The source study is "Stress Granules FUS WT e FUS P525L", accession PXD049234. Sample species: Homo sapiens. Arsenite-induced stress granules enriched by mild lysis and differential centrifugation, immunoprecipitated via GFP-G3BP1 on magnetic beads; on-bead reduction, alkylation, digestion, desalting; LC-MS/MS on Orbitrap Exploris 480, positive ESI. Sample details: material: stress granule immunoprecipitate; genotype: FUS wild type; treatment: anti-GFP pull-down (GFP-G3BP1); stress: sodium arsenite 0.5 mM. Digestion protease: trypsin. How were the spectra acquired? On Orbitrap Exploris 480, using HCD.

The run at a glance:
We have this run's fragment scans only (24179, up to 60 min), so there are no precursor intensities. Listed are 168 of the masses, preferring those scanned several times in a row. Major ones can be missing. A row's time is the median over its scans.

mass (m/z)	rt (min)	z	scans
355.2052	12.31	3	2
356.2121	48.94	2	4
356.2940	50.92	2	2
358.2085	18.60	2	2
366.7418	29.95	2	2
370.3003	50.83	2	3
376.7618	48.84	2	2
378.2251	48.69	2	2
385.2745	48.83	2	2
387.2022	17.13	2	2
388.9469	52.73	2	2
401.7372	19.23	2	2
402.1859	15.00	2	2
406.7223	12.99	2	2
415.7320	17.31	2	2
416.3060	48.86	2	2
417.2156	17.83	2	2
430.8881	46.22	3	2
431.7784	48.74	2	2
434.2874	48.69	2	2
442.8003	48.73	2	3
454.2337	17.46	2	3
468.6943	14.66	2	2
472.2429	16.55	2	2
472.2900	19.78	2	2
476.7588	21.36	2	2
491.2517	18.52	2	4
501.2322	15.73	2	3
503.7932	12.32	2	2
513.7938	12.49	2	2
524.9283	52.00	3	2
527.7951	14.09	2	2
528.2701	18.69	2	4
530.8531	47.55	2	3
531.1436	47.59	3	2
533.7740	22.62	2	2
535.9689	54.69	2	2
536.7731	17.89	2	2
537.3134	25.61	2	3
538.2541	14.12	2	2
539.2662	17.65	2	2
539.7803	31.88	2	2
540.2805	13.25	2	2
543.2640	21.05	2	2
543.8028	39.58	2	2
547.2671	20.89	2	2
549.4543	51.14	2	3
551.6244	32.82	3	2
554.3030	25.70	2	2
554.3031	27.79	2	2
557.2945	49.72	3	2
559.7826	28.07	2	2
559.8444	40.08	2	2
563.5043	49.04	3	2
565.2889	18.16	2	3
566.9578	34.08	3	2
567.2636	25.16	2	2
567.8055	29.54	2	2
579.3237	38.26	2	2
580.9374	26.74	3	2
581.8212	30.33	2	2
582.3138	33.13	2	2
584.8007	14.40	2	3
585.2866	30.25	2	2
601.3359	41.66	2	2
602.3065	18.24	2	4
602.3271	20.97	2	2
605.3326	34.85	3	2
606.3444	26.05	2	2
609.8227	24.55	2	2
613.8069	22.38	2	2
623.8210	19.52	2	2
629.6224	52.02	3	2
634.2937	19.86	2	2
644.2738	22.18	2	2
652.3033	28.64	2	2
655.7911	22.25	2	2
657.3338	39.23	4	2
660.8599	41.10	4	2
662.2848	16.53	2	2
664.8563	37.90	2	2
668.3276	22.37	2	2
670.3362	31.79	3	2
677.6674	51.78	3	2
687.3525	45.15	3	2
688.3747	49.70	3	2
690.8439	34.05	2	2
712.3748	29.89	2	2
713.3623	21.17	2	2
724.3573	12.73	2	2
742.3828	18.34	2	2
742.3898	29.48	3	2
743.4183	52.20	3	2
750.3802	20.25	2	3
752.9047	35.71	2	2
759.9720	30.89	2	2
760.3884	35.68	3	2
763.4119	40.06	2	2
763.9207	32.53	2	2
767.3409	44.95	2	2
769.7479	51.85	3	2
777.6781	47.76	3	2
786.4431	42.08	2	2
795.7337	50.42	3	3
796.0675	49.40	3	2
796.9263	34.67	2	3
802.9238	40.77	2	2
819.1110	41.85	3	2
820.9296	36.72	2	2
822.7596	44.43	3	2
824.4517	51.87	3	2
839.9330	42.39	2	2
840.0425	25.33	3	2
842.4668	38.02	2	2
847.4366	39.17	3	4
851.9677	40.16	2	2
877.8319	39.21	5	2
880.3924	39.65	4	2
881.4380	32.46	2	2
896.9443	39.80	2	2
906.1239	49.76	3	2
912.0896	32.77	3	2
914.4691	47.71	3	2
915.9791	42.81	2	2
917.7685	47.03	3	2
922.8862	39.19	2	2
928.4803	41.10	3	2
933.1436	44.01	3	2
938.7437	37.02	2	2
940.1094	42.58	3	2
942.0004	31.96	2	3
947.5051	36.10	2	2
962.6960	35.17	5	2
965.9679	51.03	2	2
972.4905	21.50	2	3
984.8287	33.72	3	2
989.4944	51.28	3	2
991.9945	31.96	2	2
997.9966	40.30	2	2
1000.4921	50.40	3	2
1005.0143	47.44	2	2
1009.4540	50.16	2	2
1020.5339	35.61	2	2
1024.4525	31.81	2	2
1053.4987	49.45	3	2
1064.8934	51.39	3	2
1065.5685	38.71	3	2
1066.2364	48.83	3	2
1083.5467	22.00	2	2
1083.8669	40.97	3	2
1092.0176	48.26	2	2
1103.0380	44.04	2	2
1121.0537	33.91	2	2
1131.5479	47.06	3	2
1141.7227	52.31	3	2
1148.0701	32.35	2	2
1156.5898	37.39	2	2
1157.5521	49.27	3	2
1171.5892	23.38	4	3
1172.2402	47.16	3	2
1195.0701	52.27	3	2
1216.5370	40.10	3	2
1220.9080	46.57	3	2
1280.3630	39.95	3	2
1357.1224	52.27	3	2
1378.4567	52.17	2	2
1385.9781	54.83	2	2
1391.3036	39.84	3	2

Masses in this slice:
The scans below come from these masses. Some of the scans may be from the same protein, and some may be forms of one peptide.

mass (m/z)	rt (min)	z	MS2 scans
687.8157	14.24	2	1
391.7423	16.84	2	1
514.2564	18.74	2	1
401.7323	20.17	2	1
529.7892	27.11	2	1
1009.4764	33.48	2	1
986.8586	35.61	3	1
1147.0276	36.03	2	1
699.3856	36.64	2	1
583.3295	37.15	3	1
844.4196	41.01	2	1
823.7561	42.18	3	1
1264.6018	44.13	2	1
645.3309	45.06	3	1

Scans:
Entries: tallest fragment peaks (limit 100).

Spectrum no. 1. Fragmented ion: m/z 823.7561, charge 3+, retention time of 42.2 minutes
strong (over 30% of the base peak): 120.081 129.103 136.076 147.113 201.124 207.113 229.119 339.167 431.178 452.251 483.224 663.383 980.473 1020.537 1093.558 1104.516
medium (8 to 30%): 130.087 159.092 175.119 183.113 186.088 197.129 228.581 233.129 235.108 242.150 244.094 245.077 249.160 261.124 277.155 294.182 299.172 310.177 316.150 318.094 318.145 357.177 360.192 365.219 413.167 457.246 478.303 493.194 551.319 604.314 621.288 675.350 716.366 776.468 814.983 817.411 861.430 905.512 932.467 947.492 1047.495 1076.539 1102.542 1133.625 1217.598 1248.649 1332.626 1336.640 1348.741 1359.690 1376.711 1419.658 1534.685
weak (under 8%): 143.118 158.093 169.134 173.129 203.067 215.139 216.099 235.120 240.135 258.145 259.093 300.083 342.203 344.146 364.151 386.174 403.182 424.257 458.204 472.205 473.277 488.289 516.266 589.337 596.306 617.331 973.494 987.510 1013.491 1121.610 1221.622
Match: SFEEKPVYIQDLDEIGQLAFK - almost certain
Protein: Activating signal cointegrator 1 complex subunit 3 (ASCC3, Q8N3C0)
Interpreted peaks: y1 (147.113), y2 (294.182), y3 (365.219), y3++ (183.113), y4 (478.303), y6 (663.383), y7 (776.468), y8 (905.512), y9 (1020.537), y10 (1133.625), y11 (1248.649), y12 (1376.711), b2 (235.108), b3 (364.151), b4 (493.194), b5 (621.288), b7 (817.411), b8 (980.473), b9 (1093.558), b10 (1221.622), b11 (1336.640), y1-H2O (129.103), y1-NH3 (130.087), y2-NH3 (277.155), y5-NH3 (589.337), y12-NH3 (1359.690), b9-NH3 (1076.539), b12-H2O++ (716.366), a2 (207.113), internal IGQ (299.172), internal DLD (344.146), internal IQD (357.177), internal PVY (360.192), internal QDLD (472.205), internal PVYI (473.277), internal KPVY (488.289), imm. F (120.081), imm. Y (136.076)

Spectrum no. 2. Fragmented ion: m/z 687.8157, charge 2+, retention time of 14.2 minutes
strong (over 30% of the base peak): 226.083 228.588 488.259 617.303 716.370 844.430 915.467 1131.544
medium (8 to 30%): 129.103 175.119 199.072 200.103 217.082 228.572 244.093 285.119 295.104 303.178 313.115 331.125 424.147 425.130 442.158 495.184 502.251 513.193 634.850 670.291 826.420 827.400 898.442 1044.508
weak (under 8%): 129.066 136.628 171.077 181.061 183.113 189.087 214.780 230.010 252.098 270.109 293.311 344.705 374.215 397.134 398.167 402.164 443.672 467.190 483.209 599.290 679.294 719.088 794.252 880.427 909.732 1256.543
Match: ENSEAQVENAQR - almost certain
Protein: Centrosomal protein of 83 kDa (CEP83, Q9Y592)
Interpreted peaks: y1 (175.119), y2 (303.178), y3 (374.215), y4 (488.259), y5 (617.303), y6 (716.370), y7 (844.430), y8 (915.467), y9 (1044.508), y10 (1131.544), b2 (244.093), b3 (331.125), y5-H2O (599.290), y7-H2O (826.420), y7-NH3 (827.400), y8-NH3 (898.442), b2-H2O (226.083), b3-H2O (313.115), b4-H2O (442.158), b5-H2O (513.193), internal SE-CO (189.087), internal SE-H2O (199.072), internal AQ (200.103), internal SE (217.082), internal NSEA (402.164)

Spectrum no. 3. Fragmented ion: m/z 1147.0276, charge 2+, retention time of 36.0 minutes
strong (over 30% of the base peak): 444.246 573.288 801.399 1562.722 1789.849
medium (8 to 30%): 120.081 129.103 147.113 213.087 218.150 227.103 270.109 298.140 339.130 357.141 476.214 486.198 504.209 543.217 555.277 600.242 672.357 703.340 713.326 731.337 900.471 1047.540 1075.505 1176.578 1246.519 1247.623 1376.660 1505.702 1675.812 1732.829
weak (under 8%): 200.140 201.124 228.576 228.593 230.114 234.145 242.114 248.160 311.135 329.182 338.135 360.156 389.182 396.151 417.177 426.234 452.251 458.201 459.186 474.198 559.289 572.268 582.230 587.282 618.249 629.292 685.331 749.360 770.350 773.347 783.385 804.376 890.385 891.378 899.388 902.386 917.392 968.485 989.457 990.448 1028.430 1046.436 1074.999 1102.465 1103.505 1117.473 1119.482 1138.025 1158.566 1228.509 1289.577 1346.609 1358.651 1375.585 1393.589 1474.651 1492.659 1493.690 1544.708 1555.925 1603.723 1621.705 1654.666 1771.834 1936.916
Match: unassigned

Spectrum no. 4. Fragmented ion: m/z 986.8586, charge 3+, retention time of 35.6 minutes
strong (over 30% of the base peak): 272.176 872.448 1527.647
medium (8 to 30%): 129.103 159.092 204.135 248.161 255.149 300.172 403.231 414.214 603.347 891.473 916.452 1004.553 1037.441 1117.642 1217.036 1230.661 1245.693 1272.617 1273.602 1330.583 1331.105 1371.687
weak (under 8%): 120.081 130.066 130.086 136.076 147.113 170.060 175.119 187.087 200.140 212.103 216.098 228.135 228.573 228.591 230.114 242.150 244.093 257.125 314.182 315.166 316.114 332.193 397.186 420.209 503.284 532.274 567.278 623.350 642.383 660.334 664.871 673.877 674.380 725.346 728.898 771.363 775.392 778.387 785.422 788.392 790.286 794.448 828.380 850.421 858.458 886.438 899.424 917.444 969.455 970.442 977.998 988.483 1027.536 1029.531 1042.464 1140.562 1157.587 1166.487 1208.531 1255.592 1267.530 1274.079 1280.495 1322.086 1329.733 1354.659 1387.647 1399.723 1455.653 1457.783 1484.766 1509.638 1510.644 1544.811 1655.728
Match: EVLH(+57.02)NQLLLQTQLVDQLQQQEAQGK - about even; alternatively (+57.02)-EVLHNQLLLQTQLVDQLQQQEAQGK - less likely
Protein: Golgin subfamily A member 2 (GOLGA2, Q08379), if the peptide is right
Interpreted peaks for the first candidate: y1 (147.113), y2 (204.135), y3 (332.193), y4 (403.231), y5 (532.274), y6 (660.334), y7 (788.392), y8 (916.452), y9 (1029.531), y10 (1157.587), y11 (1272.617), y12 (1371.687), y13 (1484.766), b6 (778.387), b7 (891.473), b8 (1004.553), b9 (1117.642), b10 (1245.693), b10++ (623.350), b11++ (673.877), b13++ (794.448), y1-H2O (129.103), y1-NH3 (130.086), y3-H2O (314.182), y3-NH3 (315.166), y7-NH3 (771.363), y8-NH3 (899.424), y10-NH3 (1140.562), y11-NH3 (1255.592), y12-NH3 (1354.659), b11-NH3 (1329.733), b11-H2O++ (664.871), b12-NH3 (1457.783), b12-H2O++ (728.898), internal AQG (257.125), b11++ isotope (674.380)

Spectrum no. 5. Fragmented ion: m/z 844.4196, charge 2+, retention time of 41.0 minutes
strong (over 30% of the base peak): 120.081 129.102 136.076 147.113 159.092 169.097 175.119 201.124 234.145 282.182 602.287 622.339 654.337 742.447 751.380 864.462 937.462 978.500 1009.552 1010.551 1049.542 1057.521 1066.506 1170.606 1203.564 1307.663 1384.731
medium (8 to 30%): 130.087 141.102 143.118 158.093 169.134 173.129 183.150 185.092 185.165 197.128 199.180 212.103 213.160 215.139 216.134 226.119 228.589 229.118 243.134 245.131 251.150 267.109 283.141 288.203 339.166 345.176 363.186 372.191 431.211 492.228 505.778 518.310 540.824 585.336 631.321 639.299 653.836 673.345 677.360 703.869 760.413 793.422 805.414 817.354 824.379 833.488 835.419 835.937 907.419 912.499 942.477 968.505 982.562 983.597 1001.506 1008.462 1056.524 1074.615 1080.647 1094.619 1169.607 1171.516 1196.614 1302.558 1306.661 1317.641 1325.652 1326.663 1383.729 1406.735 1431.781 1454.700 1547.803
Match: (-17.03)-QFLIHELNAFEESK - almost certain
Protein: Centrosomal protein 20 (CEP20, Q96NB1)
Interpreted peaks: y1 (147.113), y2 (234.145), y3 (363.186), y4 (492.228), y5 (639.299), y7 (824.379), y8 (937.462), y9 (1066.506), y10 (1203.564), y10++ (602.287), b3 (372.191), b5 (622.339), b6 (751.380), b7 (864.462), b8 (978.500), b9 (1049.542), b10 (1196.614), b11 (1325.652), b12 (1454.700), y1-H2O (129.102), y1-NH3 (130.087), y2-H2O (216.134), y3-H2O (345.176), parent-H2O++ (835.419), imm. F (120.081), b11 isotope (1326.663)

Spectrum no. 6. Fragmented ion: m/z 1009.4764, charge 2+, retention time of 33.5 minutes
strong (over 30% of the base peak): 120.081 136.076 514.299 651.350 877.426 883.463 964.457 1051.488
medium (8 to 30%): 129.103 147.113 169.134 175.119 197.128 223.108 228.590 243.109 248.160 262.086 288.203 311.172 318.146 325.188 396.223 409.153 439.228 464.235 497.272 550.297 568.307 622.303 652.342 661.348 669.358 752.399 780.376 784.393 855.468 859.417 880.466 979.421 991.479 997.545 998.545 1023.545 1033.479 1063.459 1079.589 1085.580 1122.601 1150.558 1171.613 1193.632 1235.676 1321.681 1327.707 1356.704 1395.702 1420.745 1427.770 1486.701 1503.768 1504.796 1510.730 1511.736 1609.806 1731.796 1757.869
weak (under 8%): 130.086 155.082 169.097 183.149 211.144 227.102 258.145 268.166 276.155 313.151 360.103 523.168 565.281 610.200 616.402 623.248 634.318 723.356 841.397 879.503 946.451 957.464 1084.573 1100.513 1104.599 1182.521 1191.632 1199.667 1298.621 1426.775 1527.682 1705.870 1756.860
Match: TC(+57.02)FVDC(+57.02)LIEQTHPEIR - almost certain
Protein: 116 kDa U5 small nuclear ribonucleoprotein component (EFTUD2, Q15029)
Interpreted peaks: y1 (175.119), y2 (288.203), y4 (514.299), y5 (651.350), y6 (752.399), y7 (880.466), y9 (1122.601), y10 (1235.676), y11 (1395.702), y12 (1510.730), y13 (1609.806), y14 (1756.860), b2 (262.086), b3 (409.153), b5 (623.248), y4-NH3 (497.272), imm. F (120.081), y12 isotope (1511.736), y14 isotope (1757.869)

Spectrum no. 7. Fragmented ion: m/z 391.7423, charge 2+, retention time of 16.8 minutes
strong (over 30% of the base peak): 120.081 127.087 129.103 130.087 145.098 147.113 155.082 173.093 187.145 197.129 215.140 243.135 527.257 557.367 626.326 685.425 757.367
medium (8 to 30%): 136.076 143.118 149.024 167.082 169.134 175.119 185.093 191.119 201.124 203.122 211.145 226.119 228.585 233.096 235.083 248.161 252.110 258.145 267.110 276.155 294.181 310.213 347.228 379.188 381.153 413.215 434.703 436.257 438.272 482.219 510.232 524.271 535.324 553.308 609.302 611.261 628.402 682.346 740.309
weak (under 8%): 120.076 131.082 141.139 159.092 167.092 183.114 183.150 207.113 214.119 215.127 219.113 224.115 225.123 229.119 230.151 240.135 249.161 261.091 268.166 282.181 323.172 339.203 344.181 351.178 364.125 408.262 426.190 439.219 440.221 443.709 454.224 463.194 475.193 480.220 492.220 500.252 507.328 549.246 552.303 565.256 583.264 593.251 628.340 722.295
Match: PGAPLVTK - almost certain
Protein: Nck-associated protein 5-like (NCKAP5L, Q9HCH0)
Interpreted peaks: y1 (147.113), y2 (248.161), y3 (347.228), y5 (557.367), y6 (628.402), y7 (685.425), b2 (155.082), b3 (226.119), b4 (323.172), b5 (436.257), b6 (535.324), y1-H2O (129.103), y1-NH3 (130.087), y2-H2O (230.151), a2 (127.087), a5 (408.262), a6 (507.328), internal APL (282.181), internal PLV (310.213), internal GAPL (339.203)

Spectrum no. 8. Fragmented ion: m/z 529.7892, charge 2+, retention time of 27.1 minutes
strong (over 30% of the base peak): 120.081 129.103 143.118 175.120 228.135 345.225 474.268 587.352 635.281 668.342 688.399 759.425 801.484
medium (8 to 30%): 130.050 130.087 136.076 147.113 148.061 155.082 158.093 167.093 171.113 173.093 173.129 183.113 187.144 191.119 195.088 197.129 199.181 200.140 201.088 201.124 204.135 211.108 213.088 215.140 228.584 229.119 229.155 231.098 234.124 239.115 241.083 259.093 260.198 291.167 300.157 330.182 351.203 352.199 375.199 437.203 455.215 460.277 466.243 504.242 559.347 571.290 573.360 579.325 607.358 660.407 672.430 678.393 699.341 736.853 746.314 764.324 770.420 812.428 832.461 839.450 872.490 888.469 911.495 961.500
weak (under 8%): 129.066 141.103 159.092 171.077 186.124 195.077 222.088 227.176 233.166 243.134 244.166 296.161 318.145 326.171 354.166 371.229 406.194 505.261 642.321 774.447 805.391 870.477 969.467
Match: GLEAEVAELK - almost certain
Protein: Centrosomal protein of 83 kDa (CEP83, Q9Y592)
Interpreted peaks: y1 (147.113), y2 (260.198), y4 (460.277), y5 (559.347), y7 (759.425), y8 (888.469), b2 (171.113), b3 (300.157), y1-H2O (129.103), y1-NH3 (130.087), y3-H2O (371.229), a2 (143.118)

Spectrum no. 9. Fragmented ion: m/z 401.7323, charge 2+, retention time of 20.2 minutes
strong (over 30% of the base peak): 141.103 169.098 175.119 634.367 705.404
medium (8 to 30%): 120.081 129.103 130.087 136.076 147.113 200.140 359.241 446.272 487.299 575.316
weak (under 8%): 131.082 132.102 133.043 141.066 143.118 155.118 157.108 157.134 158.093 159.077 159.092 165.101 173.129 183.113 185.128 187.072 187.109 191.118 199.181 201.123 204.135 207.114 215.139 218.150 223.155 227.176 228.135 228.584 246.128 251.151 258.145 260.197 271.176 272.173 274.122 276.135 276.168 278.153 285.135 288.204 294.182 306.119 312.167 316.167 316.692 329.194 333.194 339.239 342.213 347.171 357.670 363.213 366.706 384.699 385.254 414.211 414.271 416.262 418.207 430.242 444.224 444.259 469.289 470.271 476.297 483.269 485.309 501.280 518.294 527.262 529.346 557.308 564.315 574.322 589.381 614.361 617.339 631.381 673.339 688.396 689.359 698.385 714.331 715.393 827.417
Match: PAFQAIR - almost certain
Protein: Activating signal cointegrator 1 complex subunit 3 (ASCC3, Q8N3C0)
Interpreted peaks: y1 (175.119), y2 (288.204), y3 (359.241), y4 (487.299), y5 (634.367), y6 (705.404), b2 (169.098), b3 (316.167), b4 (444.224), y1-H2O (157.108), y1-NH3 (158.093), y2-NH3 (271.176), y3-NH3 (342.213), y4-H2O (469.289), y4-NH3 (470.271), y5-NH3 (617.339), a2 (141.103), internal AI-CO (157.134), internal AI (185.128), internal FQ (276.135), internal AFQ (347.171), internal AFQA (418.207), imm. F (120.081)

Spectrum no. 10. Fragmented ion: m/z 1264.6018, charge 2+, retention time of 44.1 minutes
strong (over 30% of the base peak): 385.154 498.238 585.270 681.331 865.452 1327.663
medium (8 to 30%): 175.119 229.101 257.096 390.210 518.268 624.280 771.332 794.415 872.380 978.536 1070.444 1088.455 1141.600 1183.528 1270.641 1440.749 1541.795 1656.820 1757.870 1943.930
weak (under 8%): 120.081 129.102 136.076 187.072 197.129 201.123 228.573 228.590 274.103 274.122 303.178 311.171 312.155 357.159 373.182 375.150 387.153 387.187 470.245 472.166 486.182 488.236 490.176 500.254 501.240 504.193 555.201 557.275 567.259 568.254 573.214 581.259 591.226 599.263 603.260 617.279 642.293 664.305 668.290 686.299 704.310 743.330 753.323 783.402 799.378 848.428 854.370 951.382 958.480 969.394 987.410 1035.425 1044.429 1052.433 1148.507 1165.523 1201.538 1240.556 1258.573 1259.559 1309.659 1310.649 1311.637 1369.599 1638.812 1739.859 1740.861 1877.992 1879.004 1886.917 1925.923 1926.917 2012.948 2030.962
Match: C(+39.99)IQLSGETDTIGEYIALYQSQR - more likely than not
Protein: Golgin subfamily A member 2 (GOLGA2, Q08379), if the peptide is right
Interpreted peaks: y1 (175.119), y2 (303.178), y3 (390.210), y4 (518.268), y5 (681.331), y6 (794.415), y7 (865.452), y8 (978.536), y9 (1141.600), y10 (1270.641), y11 (1327.663), y12 (1440.749), y13 (1541.795), y14 (1656.820), y15 (1757.870), y16 (1886.917), y17 (1943.930), y18 (2030.962), b2 (257.096), b3 (385.154), b4 (498.238), b5 (585.270), b6 (642.293), b7 (771.332), b8 (872.380), b9 (987.410), b10 (1088.455), b11 (1201.538), b12 (1258.573), y3-NH3 (373.182), y4-H2O (500.254), y4-NH3 (501.240), y5-NH3 (664.305), y7-NH3 (848.428), y11-H2O (1309.659), y14-H2O (1638.812), y15-H2O (1739.859), y17-H2O (1925.923), y17-NH3 (1926.917), y18-H2O (2012.948), b5-H2O (567.259), b6-H2O (624.280), b7-H2O (753.323), b8-H2O (854.370), b9-H2O (969.394), b10-H2O (1070.444), b11-H2O (1183.528), b12-H2O (1240.556), b13-H2O (1369.599), a2 (229.101), a3 (357.159), a4 (470.245), a5 (557.275), internal GE (187.072), internal LS (201.123), internal SGE (274.103), internal SGET (375.150), internal LSGE (387.187), imm. Y (136.076), y15-H2O isotope (1740.861)

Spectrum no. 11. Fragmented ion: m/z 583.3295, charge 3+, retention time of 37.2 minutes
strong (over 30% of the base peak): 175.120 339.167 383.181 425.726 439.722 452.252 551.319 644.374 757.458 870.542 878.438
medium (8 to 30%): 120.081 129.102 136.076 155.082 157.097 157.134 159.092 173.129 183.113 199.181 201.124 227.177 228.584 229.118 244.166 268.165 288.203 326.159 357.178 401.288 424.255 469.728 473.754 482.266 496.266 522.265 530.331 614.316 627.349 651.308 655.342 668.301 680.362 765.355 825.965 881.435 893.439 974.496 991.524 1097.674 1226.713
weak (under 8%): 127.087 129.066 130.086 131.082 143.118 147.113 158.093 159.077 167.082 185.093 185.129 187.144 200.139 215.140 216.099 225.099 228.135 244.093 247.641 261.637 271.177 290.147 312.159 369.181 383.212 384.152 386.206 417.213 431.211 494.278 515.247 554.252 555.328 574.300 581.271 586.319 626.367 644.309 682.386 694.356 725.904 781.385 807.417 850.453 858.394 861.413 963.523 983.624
Match: PSLSHENLLINELIR - almost certain
Protein: Centrosomal protein 20 (CEP20, Q96NB1)
Interpreted peaks: y1 (175.120), y2 (288.203), y3 (401.288), y4 (530.331), y5 (644.374), y6 (757.458), y7 (870.542), y8 (983.624), y9 (1097.674), y10 (1226.713), y11++ (682.386), y12++ (725.904), y14++ (825.965), b2 (185.093), b5 (522.265), b5++ (261.637), b6 (651.308), b6++ (326.159), b7 (765.355), b7++ (383.181), b8 (878.438), b8++ (439.722), b9 (991.524), b9++ (496.266), y1-NH3 (158.093), y2-NH3 (271.177), y5-H2O (626.367), y5-NH3 (627.349), b2-H2O (167.082), b8-NH3 (861.413), b8-NH3++ (431.211), b9-NH3 (974.496), a2 (157.097), a9 (963.523), internal SL-CO (173.129), internal SL-H2O (183.113), internal LL-CO (199.181), internal NL-CO (200.139), internal SL (201.124), internal EN-CO (216.099), internal SH (225.099), internal LL (227.177), internal NL (228.135), internal EN (244.093), internal ENL-H2O (339.167), internal ENL (357.178)

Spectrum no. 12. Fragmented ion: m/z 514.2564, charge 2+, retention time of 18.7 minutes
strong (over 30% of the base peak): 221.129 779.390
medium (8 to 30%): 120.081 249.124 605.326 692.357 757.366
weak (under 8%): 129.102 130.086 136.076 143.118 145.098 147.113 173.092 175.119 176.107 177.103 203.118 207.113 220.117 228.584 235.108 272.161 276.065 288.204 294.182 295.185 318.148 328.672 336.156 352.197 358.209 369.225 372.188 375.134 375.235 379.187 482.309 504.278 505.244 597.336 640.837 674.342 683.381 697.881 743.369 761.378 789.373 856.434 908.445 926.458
Match: TFSSTESLR - almost certain
Protein: Golgin subfamily A member 2 (GOLGA2, Q08379)
Interpreted peaks: y1 (175.119), y2 (288.204), y3 (375.235), y4 (504.278), y5 (605.326), y6 (692.357), y7 (779.390), y8 (926.458), b2 (249.124), b3 (336.156), y3-NH3 (358.209), y6-H2O (674.342), y7-H2O (761.378), y8-H2O (908.445), b3-H2O (318.148), a2 (221.129), internal FS-CO (207.113), internal FS (235.108), imm. F (120.081)

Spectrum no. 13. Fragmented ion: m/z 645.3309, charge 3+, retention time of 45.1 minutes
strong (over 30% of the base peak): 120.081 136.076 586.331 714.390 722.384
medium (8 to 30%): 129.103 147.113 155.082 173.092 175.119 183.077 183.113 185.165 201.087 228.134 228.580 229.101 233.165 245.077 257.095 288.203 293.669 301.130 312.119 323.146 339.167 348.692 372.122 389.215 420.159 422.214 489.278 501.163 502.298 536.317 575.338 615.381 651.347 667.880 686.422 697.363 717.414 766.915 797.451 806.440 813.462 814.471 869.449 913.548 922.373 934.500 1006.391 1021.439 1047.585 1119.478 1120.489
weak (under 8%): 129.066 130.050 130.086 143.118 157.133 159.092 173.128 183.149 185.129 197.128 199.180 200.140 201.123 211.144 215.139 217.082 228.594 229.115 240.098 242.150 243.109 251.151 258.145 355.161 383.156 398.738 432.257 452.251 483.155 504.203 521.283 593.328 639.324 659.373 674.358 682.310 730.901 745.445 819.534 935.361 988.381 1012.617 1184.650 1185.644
Match: C(+39.99)LDEVANHVVQALLNQK - more likely than not
Protein: Nck-associated protein 5-like (NCKAP5L, Q9HCH0), if the peptide is right
Interpreted peaks: y1 (147.113), y3 (389.215), y4 (502.298), y5 (615.381), y6 (686.422), y7 (814.471), y8 (913.548), y9 (1012.617), y10++ (575.338), y12++ (667.880), y13++ (717.414), b2 (257.095), b3 (372.122), b4 (501.163), b8 (922.373), b9 (1021.439), y1-H2O (129.103), y1-NH3 (130.086), y2-NH3 (258.145), y7-NH3 (797.451), y12-NH3++ (659.373), b4-H2O (483.155), a2 (229.101), parent-H2O+++ (639.324), internal ANH (323.146), internal VANH (422.214)

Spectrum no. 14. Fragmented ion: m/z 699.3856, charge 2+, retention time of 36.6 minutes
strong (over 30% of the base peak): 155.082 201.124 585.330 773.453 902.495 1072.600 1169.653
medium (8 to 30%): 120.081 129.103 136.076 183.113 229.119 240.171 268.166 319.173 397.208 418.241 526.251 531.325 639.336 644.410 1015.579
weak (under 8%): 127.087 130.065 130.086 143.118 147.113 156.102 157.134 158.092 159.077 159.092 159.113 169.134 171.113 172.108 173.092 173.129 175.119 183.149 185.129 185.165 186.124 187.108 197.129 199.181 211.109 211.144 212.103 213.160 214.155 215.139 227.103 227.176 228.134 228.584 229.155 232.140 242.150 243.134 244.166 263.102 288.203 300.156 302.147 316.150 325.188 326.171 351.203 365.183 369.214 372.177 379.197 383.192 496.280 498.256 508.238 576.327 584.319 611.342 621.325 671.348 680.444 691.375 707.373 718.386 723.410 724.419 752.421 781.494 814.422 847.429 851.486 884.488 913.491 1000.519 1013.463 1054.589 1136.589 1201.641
Match: EVPGIEELLVSGR - almost certain
Protein: Nck-associated protein 5-like (NCKAP5L, Q9HCH0)
Interpreted peaks: y1 (175.119), y2 (232.140), y3 (319.173), y4 (418.241), y5 (531.325), y6 (644.410), y7 (773.453), y8 (902.495), y9 (1015.579), y10 (1072.600), y11 (1169.653), y11++ (585.330), b2 (229.119), b3 (326.171), b4 (383.192), b5 (496.280), y1-NH3 (158.092), y3-NH3 (302.147), y8-H2O (884.488), y10-H2O (1054.589), y11-H2O++ (576.327), b2-H2O (211.109), b4-H2O (365.183), a2 (201.124), internal PG-CO (127.087), internal GI-CO (143.118), internal PG (155.082), internal VS-CO (159.113), internal VP-CO (169.134), internal GI (171.113), internal LV-CO (185.165), internal VS (187.108), internal VP (197.129), internal LL-CO (199.181), internal LV (213.160), internal IE-CO (215.139), internal LL (227.176), internal IE (243.134), internal PGI (268.166), internal GIE (300.156), internal IEE (372.177), internal PGIE (397.208), internal PGIEE (526.251), internal PGIEEL (639.336)

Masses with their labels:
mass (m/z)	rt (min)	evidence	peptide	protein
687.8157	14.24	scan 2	ENSEAQVENAQR	CEP83
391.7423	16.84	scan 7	PGAPLVTK	NCKAP5L
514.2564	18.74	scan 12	TFSSTESLR	GOLGA2
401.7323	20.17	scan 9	PAFQAIR	ASCC3
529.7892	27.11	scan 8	GLEAEVAELK	CEP83
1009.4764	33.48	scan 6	TC(+57.02)FVDC(+57.02)LIEQTHPEIR	EFTUD2
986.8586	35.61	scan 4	EVLH(+57.02)NQLLLQTQLVDQLQQQEAQGK (only a guess)	GOLGA2, if the peptide is right
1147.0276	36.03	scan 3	not assigned	-
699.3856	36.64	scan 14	EVPGIEELLVSGR	NCKAP5L
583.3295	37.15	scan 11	PSLSHENLLINELIR	CEP20
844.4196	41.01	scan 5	(-17.03)-QFLIHELNAFEESK	CEP20
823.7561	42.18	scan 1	SFEEKPVYIQDLDEIGQLAFK	ASCC3
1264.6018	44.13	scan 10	C(+39.99)IQLSGETDTIGEYIALYQSQR (uncertain)	GOLGA2, if the peptide is right
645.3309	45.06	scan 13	C(+39.99)LDEVANHVVQALLNQK (uncertain)	NCKAP5L, if the peptide is right

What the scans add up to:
- Scans 1 and 9: 2 peptides of Activating signal cointegrator 1 complex subunit 3 (ASCC3, Q8N3C0). These scans cover residues 452-472 and 1544-1550 of its 2202 residues.
- Scans 2 and 8: 2 peptides of Centrosomal protein of 83 kDa (CEP83, Q9Y592). These scans cover residues 226-235 and 239-250 of its 701 residues.
- Scans 5 and 11: 2 peptides of Centrosomal protein 20 (CEP20, Q96NB1). These scans cover residues 44-58 and 87-100 of its 174 residues.
- Scans 7 and 14: 2 peptides of Nck-associated protein 5-like (NCKAP5L, Q9HCH0). These scans cover residues 830-837 and 1179-1191 of its 1334 residues. Scan 13 may belong here too.